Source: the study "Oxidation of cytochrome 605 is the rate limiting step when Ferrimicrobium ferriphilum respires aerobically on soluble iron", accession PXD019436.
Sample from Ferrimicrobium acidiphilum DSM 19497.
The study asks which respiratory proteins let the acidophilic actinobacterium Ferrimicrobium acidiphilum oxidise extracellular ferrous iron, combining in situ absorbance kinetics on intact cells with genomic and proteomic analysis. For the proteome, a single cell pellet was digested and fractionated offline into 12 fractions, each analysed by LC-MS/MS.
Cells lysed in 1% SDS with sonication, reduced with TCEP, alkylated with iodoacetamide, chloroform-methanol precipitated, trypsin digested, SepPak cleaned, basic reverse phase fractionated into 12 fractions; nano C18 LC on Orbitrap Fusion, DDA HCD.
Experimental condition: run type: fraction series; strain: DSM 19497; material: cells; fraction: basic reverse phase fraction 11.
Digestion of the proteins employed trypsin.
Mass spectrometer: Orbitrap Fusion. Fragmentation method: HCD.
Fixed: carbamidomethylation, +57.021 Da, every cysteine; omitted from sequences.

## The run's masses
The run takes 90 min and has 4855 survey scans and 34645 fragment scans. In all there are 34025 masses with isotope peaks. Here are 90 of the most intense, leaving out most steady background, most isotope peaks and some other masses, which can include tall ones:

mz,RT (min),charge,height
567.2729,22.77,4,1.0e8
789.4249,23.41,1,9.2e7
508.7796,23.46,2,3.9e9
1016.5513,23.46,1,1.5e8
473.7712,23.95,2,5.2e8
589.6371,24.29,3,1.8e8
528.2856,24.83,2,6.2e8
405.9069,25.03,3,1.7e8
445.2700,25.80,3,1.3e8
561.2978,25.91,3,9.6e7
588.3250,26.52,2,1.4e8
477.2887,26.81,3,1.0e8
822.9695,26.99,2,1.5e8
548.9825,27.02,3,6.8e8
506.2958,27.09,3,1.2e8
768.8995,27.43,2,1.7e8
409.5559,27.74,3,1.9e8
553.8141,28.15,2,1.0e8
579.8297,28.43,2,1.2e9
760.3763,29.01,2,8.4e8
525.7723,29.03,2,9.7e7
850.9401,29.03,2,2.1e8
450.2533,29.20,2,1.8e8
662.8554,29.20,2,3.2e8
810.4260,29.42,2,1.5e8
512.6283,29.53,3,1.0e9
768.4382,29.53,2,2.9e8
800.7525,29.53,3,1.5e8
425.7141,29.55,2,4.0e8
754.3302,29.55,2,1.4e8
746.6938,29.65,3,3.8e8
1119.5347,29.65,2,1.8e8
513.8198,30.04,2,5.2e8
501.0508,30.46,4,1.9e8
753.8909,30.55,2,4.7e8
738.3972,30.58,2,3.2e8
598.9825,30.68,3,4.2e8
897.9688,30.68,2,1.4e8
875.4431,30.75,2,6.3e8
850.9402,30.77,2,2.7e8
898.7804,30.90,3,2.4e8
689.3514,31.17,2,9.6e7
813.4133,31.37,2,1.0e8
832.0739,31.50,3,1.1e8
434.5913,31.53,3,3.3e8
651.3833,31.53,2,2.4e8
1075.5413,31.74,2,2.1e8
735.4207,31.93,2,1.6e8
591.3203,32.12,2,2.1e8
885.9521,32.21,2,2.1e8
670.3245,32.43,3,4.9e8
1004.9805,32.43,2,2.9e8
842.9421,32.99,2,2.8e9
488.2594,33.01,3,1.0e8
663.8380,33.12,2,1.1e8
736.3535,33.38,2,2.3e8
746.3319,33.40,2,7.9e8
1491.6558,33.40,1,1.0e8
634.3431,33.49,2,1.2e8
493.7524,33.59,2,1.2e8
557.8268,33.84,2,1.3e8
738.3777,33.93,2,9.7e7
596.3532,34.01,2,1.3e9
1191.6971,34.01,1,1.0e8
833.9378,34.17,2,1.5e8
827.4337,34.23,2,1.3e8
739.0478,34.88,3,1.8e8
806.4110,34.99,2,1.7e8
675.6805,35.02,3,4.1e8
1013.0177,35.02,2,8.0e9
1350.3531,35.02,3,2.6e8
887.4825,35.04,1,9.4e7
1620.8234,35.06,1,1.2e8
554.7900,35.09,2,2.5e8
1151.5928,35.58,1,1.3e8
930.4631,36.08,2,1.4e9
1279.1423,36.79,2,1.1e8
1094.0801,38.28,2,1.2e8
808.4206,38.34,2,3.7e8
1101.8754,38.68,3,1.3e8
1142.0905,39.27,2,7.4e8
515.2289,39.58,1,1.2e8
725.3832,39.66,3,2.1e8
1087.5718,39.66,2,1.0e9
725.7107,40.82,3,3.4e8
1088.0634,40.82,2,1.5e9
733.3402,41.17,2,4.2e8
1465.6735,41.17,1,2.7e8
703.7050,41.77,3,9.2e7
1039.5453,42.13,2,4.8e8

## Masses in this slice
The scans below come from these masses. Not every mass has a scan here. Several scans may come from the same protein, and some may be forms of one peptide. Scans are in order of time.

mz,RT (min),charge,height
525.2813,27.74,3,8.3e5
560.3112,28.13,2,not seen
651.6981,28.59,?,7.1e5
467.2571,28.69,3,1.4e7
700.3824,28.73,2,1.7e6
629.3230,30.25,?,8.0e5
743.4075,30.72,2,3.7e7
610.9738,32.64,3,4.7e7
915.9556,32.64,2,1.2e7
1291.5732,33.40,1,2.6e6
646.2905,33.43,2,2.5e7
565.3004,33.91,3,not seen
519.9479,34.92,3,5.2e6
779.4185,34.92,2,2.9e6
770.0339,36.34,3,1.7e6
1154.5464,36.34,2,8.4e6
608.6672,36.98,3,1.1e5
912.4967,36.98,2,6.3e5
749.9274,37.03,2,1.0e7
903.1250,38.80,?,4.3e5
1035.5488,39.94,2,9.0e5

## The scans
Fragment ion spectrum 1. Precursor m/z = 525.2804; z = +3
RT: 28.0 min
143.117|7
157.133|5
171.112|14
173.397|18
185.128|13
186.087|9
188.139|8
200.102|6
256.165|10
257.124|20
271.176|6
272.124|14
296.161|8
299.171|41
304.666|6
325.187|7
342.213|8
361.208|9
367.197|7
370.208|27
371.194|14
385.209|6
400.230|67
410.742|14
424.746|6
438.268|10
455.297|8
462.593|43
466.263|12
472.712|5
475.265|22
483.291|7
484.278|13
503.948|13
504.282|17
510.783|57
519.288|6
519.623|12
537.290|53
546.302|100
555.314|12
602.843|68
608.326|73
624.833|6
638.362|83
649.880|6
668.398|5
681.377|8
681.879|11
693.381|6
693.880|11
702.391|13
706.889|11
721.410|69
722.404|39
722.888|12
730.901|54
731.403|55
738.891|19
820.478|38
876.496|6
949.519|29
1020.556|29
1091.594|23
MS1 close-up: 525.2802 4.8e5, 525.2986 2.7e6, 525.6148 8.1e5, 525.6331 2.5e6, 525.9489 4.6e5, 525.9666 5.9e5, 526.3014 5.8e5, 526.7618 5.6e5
Match: PDLDRM(ox)EAIVSLAK
Confidence: 0.90
Explained peaks: b8 2+ = 472.712; precursor-CH4SO 3+ = 503.948; precursor-CH4SO 3+ iso1 = 504.282; y11 2+ = 624.833; y12 2+ = 681.377; y12 2+ iso1 = 681.879; y13-CH4SO 2+ = 706.889; y13 2+ = 738.891

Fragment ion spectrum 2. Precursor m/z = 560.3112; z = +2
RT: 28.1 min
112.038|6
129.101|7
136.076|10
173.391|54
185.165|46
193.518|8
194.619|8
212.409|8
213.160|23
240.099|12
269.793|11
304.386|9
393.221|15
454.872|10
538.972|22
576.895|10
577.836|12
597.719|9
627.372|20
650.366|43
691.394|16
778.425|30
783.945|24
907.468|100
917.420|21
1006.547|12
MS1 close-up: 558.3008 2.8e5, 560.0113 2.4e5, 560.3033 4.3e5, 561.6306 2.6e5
Match: LVEQGSLFAR
Confidence: 0.99
Explained peaks: a2 = 185.165; b2 = 213.160; y3 = 393.221; y6 = 650.366; y7 = 778.425; y8 = 907.468; y9 = 1006.547

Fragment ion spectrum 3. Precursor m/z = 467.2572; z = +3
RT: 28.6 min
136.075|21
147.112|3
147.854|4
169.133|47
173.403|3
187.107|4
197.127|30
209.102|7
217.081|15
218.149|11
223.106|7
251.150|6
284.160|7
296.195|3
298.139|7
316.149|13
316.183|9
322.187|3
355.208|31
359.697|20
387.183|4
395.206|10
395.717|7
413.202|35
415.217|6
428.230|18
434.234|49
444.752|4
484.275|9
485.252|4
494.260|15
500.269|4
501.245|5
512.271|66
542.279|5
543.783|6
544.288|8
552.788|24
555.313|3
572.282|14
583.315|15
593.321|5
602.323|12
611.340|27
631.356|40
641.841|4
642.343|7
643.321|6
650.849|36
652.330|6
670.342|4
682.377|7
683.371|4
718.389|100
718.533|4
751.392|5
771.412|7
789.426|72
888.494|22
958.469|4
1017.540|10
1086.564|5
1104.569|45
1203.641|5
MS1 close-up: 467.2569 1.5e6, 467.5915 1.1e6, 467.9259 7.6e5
Match: VPVSEVASYLHAK
Confidence: 0.99
Explained peaks: imm. Y = 136.075; y1 = 147.112; a2 = 169.133; VS internal = 187.107; b2 = 197.127; HA internal = 209.102; SE internal = 217.081; y2 = 218.149; LH internal = 251.150; PVS internal = 284.160; b3 = 296.195; VSE-H2O internal = 298.139; VSE internal = 316.149; y5 2+ = 316.183; LHA internal = 322.187; y3 = 355.208; y6 2+ = 359.697; PVSE internal = 413.202; VSEV internal = 415.217; y12 3+ = 434.234; y8 2+ = 444.752; a5 = 484.275; YLHA internal = 485.252; b5-H2O = 494.260; y9-H2O 2+ = 500.269; SYLH internal = 501.245; b5 = 512.271; y10-H2O 2+ = 543.783; y10 2+ = 552.788; y11 2+ = 602.323; b6 = 611.340; y5 = 631.356; y12-H2O 2+ = 641.841; y12 2+ = 650.849; b7 = 682.377; y6 = 718.389; b8-H2O = 751.392; y7-H2O = 771.412; y7 = 789.426; y8 = 888.494; y9 = 1017.540; y10-H2O = 1086.564; y10 = 1104.569; y11 = 1203.641

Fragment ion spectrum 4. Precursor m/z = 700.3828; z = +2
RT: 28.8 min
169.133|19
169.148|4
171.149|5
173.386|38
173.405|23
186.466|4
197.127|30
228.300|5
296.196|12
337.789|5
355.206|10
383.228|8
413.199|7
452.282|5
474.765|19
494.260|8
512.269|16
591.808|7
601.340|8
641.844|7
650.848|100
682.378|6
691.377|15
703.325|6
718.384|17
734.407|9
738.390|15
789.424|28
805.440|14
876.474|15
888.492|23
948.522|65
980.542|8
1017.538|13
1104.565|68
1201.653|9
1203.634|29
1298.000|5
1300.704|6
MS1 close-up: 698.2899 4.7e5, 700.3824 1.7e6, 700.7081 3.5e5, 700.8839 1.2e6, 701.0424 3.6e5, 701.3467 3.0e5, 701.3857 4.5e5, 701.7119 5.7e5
The same neutral mass as scan 3, in a different charge state and at about the same time. Recurring here: that scan's y3, y6, y7, y8, y9, y10, y11 and y12 2+.
Match: VPVSEVASYLHAK
Confidence: 0.99
Explained peaks: a2 = 169.133; b2 = 197.127; b3 = 296.196; y3 = 355.206; b4 = 383.228; PVSE internal = 413.199; b5-H2O = 494.260; b5 = 512.269; b11 2+ = 591.808; y12-H2O 2+ = 641.844; y12 2+ = 650.848; b7 = 682.378; precursor-H2O 2+ = 691.377; y6 = 718.384; y7 = 789.424; y8 = 888.492; y9 = 1017.538; y10 = 1104.565; y11 = 1203.634

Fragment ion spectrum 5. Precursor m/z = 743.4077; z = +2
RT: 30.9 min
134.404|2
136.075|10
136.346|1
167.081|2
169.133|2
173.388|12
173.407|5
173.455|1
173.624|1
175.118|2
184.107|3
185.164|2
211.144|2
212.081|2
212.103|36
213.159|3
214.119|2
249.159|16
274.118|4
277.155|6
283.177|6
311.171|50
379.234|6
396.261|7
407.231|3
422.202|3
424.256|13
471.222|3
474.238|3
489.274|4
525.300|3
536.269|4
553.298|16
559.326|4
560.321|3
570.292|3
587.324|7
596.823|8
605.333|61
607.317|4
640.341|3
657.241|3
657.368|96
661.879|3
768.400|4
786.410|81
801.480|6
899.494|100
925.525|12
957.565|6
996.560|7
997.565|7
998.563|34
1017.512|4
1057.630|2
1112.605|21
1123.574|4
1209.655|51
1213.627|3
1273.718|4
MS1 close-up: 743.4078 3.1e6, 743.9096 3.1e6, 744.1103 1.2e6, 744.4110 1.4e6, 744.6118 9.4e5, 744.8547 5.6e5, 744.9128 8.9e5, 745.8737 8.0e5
Match: YLPNVIEPAGGVTR
Confidence: 0.99
Explained peaks: imm. Y = 136.075; y1 = 175.118; PN-CO internal = 184.107; VI-CO internal = 185.164; LP internal = 211.144; PN internal = 212.103; VI internal = 213.159; NV internal = 214.119; a2 = 249.159; b2 = 277.155; PNV internal = 311.171; LPNV internal = 424.256; b4-NH3 = 471.222; y5 = 489.274; PNVIE internal = 553.298; a5 = 559.326; y6 = 560.321; b5-NH3 = 570.292; b5 = 587.324; y12-NH3 2+ = 596.823; y12 2+ = 605.333; y7-NH3 = 640.341; y7 = 657.368; y13 2+ = 661.879; y8-H2O = 768.400; y8 = 786.410; y9 = 899.494; y10 = 998.563; y11 = 1112.605; y12 = 1209.655

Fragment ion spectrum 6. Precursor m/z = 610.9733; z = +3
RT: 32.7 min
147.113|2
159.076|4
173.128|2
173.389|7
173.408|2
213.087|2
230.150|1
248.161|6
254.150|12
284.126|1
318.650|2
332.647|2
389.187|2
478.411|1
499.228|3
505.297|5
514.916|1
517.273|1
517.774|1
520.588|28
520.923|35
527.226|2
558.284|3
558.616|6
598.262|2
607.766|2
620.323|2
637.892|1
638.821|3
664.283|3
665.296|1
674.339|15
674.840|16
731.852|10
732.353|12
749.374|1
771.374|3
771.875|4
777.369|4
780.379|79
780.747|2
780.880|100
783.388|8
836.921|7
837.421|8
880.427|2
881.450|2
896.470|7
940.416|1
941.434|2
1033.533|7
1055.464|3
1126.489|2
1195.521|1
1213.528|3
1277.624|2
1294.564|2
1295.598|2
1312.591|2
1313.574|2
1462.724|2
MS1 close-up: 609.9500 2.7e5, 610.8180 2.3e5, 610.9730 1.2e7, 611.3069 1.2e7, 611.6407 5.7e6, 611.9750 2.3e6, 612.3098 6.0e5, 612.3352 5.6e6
Match: ASLPDAGWHLYDASVTK
Confidence: 0.99
Explained peaks: y1 = 147.113; b2 = 159.076; y2-H2O = 230.150; y2 = 248.161; b3-H2O = 254.150; PDA internal = 284.126; y5 = 505.297; y9 2+ = 517.273; y9 2+ iso1 = 517.774; y14 3+ = 520.588; y14 3+ iso1 = 520.923; PDAGW internal = 527.226; y15 3+ = 558.284; y15 3+ iso1 = 558.616; y6 = 620.323; y11 2+ = 638.821; PDAGWH internal = 664.283; y12 2+ = 674.339; y12 2+ iso1 = 674.840; y13 2+ = 731.852; y13 2+ iso1 = 732.353; y14-H2O 2+ = 771.374; y14-H2O 2+ iso1 = 771.875; y14 2+ = 780.379; y14 2+ iso1 = 780.880; y7 = 783.388; y15 2+ = 836.921; y15 2+ iso1 = 837.421; y8 = 896.470; y9 = 1033.533

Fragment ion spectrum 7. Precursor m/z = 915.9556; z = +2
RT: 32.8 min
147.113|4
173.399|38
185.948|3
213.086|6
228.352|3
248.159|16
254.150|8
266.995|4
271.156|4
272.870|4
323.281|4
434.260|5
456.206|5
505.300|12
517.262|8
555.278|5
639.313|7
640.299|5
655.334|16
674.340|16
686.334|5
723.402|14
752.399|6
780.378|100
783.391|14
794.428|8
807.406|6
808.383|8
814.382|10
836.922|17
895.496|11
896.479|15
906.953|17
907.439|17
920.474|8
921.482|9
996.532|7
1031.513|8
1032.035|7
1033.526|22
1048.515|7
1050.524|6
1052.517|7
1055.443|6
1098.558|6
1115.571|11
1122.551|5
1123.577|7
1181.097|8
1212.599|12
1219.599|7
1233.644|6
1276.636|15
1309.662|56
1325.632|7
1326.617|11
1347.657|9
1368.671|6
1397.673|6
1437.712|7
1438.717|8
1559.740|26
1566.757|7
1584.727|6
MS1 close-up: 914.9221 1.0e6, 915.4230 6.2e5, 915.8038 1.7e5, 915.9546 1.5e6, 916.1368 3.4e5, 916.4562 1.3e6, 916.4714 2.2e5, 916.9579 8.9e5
The same neutral mass as scan 6, in a different charge state and at about the same time. Shared peaks include that scan's y5, y7, y8, y9, y9 2+, y12 2+, y14 2+ and y15 2+.
Match: ASLPDAGWHLYDASVTK
Confidence: 0.99
Explained peaks: y1 = 147.113; PD internal = 213.086; y2 = 248.159; b3-H2O = 254.150; y4 = 434.260; y5 = 505.300; y9 2+ = 517.262; b6 = 555.278; y12 2+ = 674.340; y14 2+ = 780.378; y7 = 783.391; y15 2+ = 836.922; y8 = 896.479; precursor-H2O 2+ = 906.953; precursor-NH3 2+ = 907.439; y9 = 1033.526; b10 = 1048.515; y10 = 1219.599; y11 = 1276.636; b12 = 1326.617; y12 = 1347.657; b13 = 1397.673; y14 = 1559.740

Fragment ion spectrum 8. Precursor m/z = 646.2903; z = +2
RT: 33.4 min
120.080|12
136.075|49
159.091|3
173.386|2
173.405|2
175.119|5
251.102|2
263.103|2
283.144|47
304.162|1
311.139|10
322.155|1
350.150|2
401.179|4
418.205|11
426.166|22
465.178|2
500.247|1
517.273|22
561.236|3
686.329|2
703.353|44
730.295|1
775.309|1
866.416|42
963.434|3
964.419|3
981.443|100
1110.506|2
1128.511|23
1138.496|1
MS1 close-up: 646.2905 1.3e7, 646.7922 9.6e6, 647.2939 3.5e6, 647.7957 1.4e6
Match: YFDYWVNER
Confidence: 0.99
Explained peaks: imm. F = 120.080; imm. Y = 136.075; imm. W = 159.091; y1 = 175.119; FD internal = 263.103; a2 = 283.144; y2 = 304.162; b2 = 311.139; YW-CO internal = 322.155; YW internal = 350.150; y3-NH3 = 401.179; y3 = 418.205; b3 = 426.166; DYW internal = 465.178; y4-NH3 = 500.247; y4 = 517.273; y5-NH3 = 686.329; y5 = 703.353; b5 = 775.309; y6 = 866.416; y7-H2O = 963.434; y7-NH3 = 964.419; y7 = 981.443; y8-H2O = 1110.506; y8 = 1128.511

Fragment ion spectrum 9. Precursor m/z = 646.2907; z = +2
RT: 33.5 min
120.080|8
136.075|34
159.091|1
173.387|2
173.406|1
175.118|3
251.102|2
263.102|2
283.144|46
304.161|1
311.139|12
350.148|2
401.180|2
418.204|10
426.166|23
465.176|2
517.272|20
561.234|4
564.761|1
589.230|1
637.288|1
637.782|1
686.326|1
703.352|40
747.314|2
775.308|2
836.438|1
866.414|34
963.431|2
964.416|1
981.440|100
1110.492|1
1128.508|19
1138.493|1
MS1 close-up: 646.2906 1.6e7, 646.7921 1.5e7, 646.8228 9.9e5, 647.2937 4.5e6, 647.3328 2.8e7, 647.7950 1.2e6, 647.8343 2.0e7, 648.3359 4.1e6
Same precursor as scan 8 and at about the same time. Shared peaks include scan 8's y1, y2, y3, y4, y5, y6, y7 and y8.
Match: YFDYWVNER
Confidence: 0.99
Explained peaks: imm. F = 120.080; imm. Y = 136.075; imm. W = 159.091; y1 = 175.118; FD internal = 263.102; a2 = 283.144; y2 = 304.161; b2 = 311.139; YW internal = 350.148; y3-NH3 = 401.180; y3 = 418.204; b3 = 426.166; DYW internal = 465.176; y4 = 517.272; a4 = 561.234; y8 2+ = 564.761; b4 = 589.230; precursor-H2O 2+ = 637.288; precursor-NH3 2+ = 637.782; y5-NH3 = 686.326; y5 = 703.352; a5 = 747.314; b5 = 775.308; y6 = 866.414; y7-H2O = 963.431; y7-NH3 = 964.416; y7 = 981.440; y8-H2O = 1110.492; y8 = 1128.508

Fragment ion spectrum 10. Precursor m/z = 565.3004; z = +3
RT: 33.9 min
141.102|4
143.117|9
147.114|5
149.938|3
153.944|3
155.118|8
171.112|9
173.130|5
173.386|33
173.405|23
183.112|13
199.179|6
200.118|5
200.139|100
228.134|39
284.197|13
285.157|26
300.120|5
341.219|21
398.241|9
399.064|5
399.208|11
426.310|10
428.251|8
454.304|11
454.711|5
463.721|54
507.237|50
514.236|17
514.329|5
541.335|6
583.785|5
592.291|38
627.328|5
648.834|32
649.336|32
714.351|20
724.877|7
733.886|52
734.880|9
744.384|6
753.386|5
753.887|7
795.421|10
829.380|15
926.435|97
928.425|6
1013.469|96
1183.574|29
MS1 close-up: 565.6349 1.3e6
Match: NIGLLGISPDSIDSHR
Confidence: 0.99
Explained peaks: IG-CO internal = 143.117; IG internal = 171.112; a2 = 200.139; b2 = 228.134; IGL internal = 284.197; b3 = 285.157; SPD internal = 300.120; GLLG internal = 341.219; b4 = 398.241; y3 = 399.208; y8 2+ = 463.721; y9 2+ = 507.237; y4 = 514.236; y11 2+ = 592.291; y5 = 627.328; y12 2+ = 648.834; y12 2+ iso1 = 649.336; y6 = 714.351; y14-H2O 2+ = 724.877; y14 2+ = 733.886; y7 = 829.380; y8 = 926.435; y9 = 1013.469; y11 = 1183.574

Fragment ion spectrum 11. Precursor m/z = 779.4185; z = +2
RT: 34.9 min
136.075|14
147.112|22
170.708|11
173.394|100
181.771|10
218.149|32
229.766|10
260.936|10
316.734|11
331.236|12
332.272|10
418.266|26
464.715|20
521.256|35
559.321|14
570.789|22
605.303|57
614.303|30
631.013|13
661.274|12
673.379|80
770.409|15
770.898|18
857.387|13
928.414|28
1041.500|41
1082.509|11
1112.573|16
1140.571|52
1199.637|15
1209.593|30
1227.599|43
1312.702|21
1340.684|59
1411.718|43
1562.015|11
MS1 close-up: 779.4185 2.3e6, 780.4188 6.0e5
Match: PDLDRMEAIVSLAK
Confidence: 0.99
Explained peaks: y1 = 147.112; y2 = 218.149; y3 = 331.236; y4 = 418.266; b8 2+ = 464.715; b9 2+ = 521.256; y10 2+ = 559.321; b10 2+ = 570.789; b11-H2O 2+ = 605.303; b11 2+ = 614.303; y12 2+ = 673.379; precursor-H2O 2+ = 770.409; precursor-NH3 2+ = 770.898; b7 = 857.387; b8 = 928.414; b9 = 1041.500; a10 = 1112.573; b10 = 1140.571; b11-H2O = 1209.593; b11 = 1227.599; b12 = 1340.684; b13 = 1411.718

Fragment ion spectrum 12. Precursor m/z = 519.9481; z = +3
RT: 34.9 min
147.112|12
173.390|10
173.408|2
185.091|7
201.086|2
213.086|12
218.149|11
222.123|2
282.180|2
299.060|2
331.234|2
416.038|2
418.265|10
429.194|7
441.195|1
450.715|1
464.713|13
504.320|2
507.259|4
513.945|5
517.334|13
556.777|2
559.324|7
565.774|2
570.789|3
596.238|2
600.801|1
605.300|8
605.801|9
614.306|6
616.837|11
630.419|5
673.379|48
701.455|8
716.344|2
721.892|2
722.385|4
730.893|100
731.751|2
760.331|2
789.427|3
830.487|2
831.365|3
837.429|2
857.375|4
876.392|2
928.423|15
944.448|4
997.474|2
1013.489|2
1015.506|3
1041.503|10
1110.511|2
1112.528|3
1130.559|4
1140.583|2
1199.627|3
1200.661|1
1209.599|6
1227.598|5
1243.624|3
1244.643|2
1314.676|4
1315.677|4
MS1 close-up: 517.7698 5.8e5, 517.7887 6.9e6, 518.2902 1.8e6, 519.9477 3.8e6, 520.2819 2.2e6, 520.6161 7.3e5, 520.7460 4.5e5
The same neutral mass as scan 11, at another charge and at about the same time. Recurring here: that scan's b11, b11 2+, y1, y2, y3, y4, y10 2+ and y12 2+.
Match: PDLDRMEAIVSLAK
Confidence: 0.99
Explained peaks: y1 = 147.112; a2 = 185.091; EA internal = 201.086; b2 = 213.086; y2 = 218.149; y3 = 331.234; y4 = 418.265; b7 2+ = 429.194; b4 = 441.195; b8 2+ = 464.713; precursor-H2O 3+ = 513.945; y5 = 517.334; y10 2+ = 559.324; b10 2+ = 570.789; b11-H2O 2+ = 605.300; b11-H2O 2+ iso1 = 605.801; b11 2+ = 614.306; y11 2+ = 616.837; y6 = 630.419; y12 2+ = 673.379; y7 = 701.455; y13-H2O 2+ = 721.892; y13-NH3 2+ = 722.385; y13 2+ = 730.893; b7 = 857.375; b8 = 928.423; b9 = 1041.503; b10 = 1140.583; b11-H2O = 1209.599; b11 = 1227.598

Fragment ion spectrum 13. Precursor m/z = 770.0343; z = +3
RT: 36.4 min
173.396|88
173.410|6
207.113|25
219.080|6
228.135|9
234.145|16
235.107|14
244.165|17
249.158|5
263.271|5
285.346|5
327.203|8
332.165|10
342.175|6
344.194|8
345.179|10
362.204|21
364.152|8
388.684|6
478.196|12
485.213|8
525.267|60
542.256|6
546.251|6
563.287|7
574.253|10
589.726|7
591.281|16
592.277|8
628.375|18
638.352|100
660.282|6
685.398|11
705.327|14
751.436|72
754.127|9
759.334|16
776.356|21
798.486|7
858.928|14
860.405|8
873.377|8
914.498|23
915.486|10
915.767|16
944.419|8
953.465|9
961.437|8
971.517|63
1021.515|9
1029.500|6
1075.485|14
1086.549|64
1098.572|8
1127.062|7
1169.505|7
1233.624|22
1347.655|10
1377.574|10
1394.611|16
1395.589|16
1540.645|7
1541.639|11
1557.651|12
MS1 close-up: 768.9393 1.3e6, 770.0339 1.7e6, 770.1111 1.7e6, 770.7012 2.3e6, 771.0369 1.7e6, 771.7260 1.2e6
Match: AYENLNAGGANFDGYILYQSK
Confidence: 0.99
Explained peaks: a2 = 207.113; NL internal = 228.135; y2 = 234.145; b2 = 235.107; NLN internal = 342.175; y3-H2O = 344.194; y3-NH3 = 345.179; y3 = 362.204; b3 = 364.152; b4 = 478.196; y4 = 525.267; a5 = 563.287; b5-NH3 = 574.253; b5 = 591.281; y5 = 638.352; b6 = 705.327; y6 = 751.436; b7-NH3 = 759.334; b7 = 776.356; b9-NH3 = 873.377; y7 = 914.498; b10-NH3 = 944.419; b10 = 961.437; y8 = 971.517; b11 = 1075.485; y9 = 1086.549; y10 = 1233.624; y11 = 1347.655; b14-NH3 = 1377.574; b14 = 1394.611; b15-NH3 = 1540.645; b15-NH3 iso1 = 1541.639; b15 = 1557.651

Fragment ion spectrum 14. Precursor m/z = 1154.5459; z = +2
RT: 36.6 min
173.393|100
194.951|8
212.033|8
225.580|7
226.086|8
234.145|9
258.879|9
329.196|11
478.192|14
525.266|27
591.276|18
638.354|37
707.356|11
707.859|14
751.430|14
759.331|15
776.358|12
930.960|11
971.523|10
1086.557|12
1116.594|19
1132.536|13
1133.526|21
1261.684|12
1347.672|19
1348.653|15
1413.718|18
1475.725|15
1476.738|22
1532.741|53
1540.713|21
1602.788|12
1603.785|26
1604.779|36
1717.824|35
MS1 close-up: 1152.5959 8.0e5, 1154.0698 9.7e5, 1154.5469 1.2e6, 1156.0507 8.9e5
Same neutral mass as scan 13, at another charge and at about the same time. Shared peaks include scan 13's b7, y2, y4, y5, y6, y8, y9 and y11.
Match: AYENLNAGGANFDGYILYQSK
Confidence: 0.99
Explained peaks: y2 = 234.145; b4 = 478.192; y4 = 525.266; b5 = 591.276; y5 = 638.354; y6 = 751.430; b7-NH3 = 759.331; b7 = 776.358; y8 = 971.523; y9 = 1086.557; y11 = 1347.672; y13 = 1475.725; y13 iso1 = 1476.738; y14 = 1532.741; y15 = 1603.785; y15 iso1 = 1604.779; y16 = 1717.824

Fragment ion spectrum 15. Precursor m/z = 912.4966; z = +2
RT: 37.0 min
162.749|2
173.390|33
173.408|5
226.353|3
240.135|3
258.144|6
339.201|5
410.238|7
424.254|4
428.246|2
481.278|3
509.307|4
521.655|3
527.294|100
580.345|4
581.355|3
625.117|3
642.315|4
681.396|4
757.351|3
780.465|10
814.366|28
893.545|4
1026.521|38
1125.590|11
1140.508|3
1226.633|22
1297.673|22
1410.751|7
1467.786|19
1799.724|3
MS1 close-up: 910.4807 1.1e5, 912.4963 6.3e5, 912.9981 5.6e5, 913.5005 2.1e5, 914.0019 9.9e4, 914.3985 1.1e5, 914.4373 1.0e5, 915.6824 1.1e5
Match: GVTVGLATVLVGDDPPSAR
Confidence: 0.99
Explained peaks: b3-H2O = 240.135; b3 = 258.144; b4-H2O = 339.201; b6-H2O = 509.307; y5 = 527.294; b7-H2O = 580.345; y6 = 642.315; b8-H2O = 681.396; y7 = 757.351; b9-H2O = 780.465; y8 = 814.366; b10-H2O = 893.545; y10 = 1026.521; y11 = 1125.590; y12 = 1226.633; y13 = 1297.673; y14 = 1410.751; y15 = 1467.786

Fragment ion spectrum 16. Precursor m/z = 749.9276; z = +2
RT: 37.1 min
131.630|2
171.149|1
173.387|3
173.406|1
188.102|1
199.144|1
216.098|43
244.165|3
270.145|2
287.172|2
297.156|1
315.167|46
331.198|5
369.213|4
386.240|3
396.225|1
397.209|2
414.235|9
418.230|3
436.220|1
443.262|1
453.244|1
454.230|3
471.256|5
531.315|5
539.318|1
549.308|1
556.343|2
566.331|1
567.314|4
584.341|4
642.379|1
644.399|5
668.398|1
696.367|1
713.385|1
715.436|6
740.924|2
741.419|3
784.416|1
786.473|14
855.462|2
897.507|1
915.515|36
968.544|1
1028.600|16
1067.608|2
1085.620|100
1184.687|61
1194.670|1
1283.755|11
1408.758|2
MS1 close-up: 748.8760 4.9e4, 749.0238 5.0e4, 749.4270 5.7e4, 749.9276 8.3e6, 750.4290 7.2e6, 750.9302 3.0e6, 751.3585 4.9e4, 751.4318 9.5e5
Match: TNVVGIEAAILSSPK
Confidence: 0.99
Explained peaks: VV-CO internal = 171.149; a2 = 188.102; VV internal = 199.144; b2 = 216.098; y2 = 244.165; a3 = 287.172; b3-H2O = 297.156; b3 = 315.167; y3 = 331.198; a4 = 386.240; b4-H2O = 396.225; b4-NH3 = 397.209; b4 = 414.235; y4 = 418.230; a5 = 443.262; b5-H2O = 453.244; b5-NH3 = 454.230; b5 = 471.256; y5 = 531.315; a6 = 556.343; b6-H2O = 566.331; b6-NH3 = 567.314; b6 = 584.341; y13 2+ = 642.379; y6 = 644.399; b7 = 713.385; y7 = 715.436; precursor-H2O 2+ = 740.924; precursor-NH3 2+ = 741.419; b8 = 784.416; y8 = 786.473; b9 = 855.462; y9-H2O = 897.507; y9 = 915.515; b10 = 968.544; y10 = 1028.600; y11-H2O = 1067.608; y11 = 1085.620; y12 = 1184.687; y13 = 1283.755

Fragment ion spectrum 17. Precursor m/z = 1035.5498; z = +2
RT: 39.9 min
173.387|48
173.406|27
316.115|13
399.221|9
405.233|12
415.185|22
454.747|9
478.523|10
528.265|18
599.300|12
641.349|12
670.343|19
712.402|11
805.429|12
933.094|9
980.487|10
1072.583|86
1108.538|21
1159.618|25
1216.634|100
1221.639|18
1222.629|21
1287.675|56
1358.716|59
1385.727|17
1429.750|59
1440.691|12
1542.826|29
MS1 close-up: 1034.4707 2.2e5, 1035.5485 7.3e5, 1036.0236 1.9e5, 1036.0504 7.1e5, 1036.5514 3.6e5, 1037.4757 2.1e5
Match: EADVIIAAAGSPGIITADMVR
Confidence: 0.99
Explained peaks: b3 = 316.115; y3 = 405.233; b4 = 415.185; b5 = 528.265; b6 = 641.349; y7 = 805.429; b11-H2O = 980.487; y10 = 1072.583; y11 = 1159.618; y12 = 1216.634; y13 = 1287.675; y14 = 1358.716; y15 = 1429.750; y16 = 1542.826

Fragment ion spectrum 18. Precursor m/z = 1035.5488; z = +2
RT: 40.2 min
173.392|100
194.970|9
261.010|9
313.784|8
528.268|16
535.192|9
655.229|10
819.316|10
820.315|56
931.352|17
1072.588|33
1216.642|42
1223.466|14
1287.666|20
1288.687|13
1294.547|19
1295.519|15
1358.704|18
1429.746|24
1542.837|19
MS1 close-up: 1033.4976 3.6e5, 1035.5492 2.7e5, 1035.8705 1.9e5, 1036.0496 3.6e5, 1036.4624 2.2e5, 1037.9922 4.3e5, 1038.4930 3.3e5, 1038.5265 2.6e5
Same precursor as scan 17 and at about the same time. The peaks in common include scan 17's b5, y10, y12, y13, y14, y15 and y16.
Match: EADVIIAAAGSPGIITADMVR
Confidence: 0.90
Explained peaks: b5 = 528.268; y10 = 1072.588; y12 = 1216.642; y13 = 1287.666; y14 = 1358.704; y15 = 1429.746; y16 = 1542.837

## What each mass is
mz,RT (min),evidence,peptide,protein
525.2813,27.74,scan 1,PDLDRM(ox)EAIVSLAK,glyQS
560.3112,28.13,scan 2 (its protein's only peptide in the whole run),LVEQGSLFAR,hddC1 (rests on one peptide)
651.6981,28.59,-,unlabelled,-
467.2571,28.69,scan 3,VPVSEVASYLHAK,glyQS
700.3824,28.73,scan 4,VPVSEVASYLHAK,glyQS
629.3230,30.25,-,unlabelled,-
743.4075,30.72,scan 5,YLPNVIEPAGGVTR,glyQS
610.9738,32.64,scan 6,ASLPDAGWHLYDASVTK,Uncharacterized protein (A0A0D8FRH9)
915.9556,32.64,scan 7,ASLPDAGWHLYDASVTK,Uncharacterized protein (A0A0D8FRH9)
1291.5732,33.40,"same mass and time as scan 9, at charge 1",YFDYWVNER,glyQS
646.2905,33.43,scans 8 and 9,YFDYWVNER,glyQS
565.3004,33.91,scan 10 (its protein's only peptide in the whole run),NIGLLGISPDSIDSHR,bcp2 (rests on one peptide)
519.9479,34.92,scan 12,PDLDRMEAIVSLAK,glyQS
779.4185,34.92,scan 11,PDLDRMEAIVSLAK,glyQS
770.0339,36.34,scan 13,AYENLNAGGANFDGYILYQSK,Uncharacterized protein (A0A0D8FRH9)
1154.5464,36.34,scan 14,AYENLNAGGANFDGYILYQSK,Uncharacterized protein (A0A0D8FRH9)
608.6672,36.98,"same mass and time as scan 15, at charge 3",GVTVGLATVLVGDDPPSAR,folD
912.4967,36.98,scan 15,GVTVGLATVLVGDDPPSAR,folD
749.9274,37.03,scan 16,TNVVGIEAAILSSPK,glyQS
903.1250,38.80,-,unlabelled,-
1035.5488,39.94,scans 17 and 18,EADVIIAAAGSPGIITADMVR,folD

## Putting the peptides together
- Scans 1, 3, 4, 5, 8, 9, 11, 12 and 16: 5 peptides of Glycine--tRNA ligase (glyQS, A0A0D8FUN0). These scans cover residues 2-15, 60-74, 209-217, 295-308 and 419-431 of its 444 residues.
- Scans 6, 7, 13 and 14: 2 peptides of Uncharacterized protein (FEAC_23670, A0A0D8FRH9). These scans cover residues 77-97 and 109-125 of its 169 residues.
- Scans 15, 17 and 18: 2 peptides of Bifunctional protein FolD (folD, A0A0D8FVW3). These scans cover residues 30-48 and 205-225 of its 287 residues.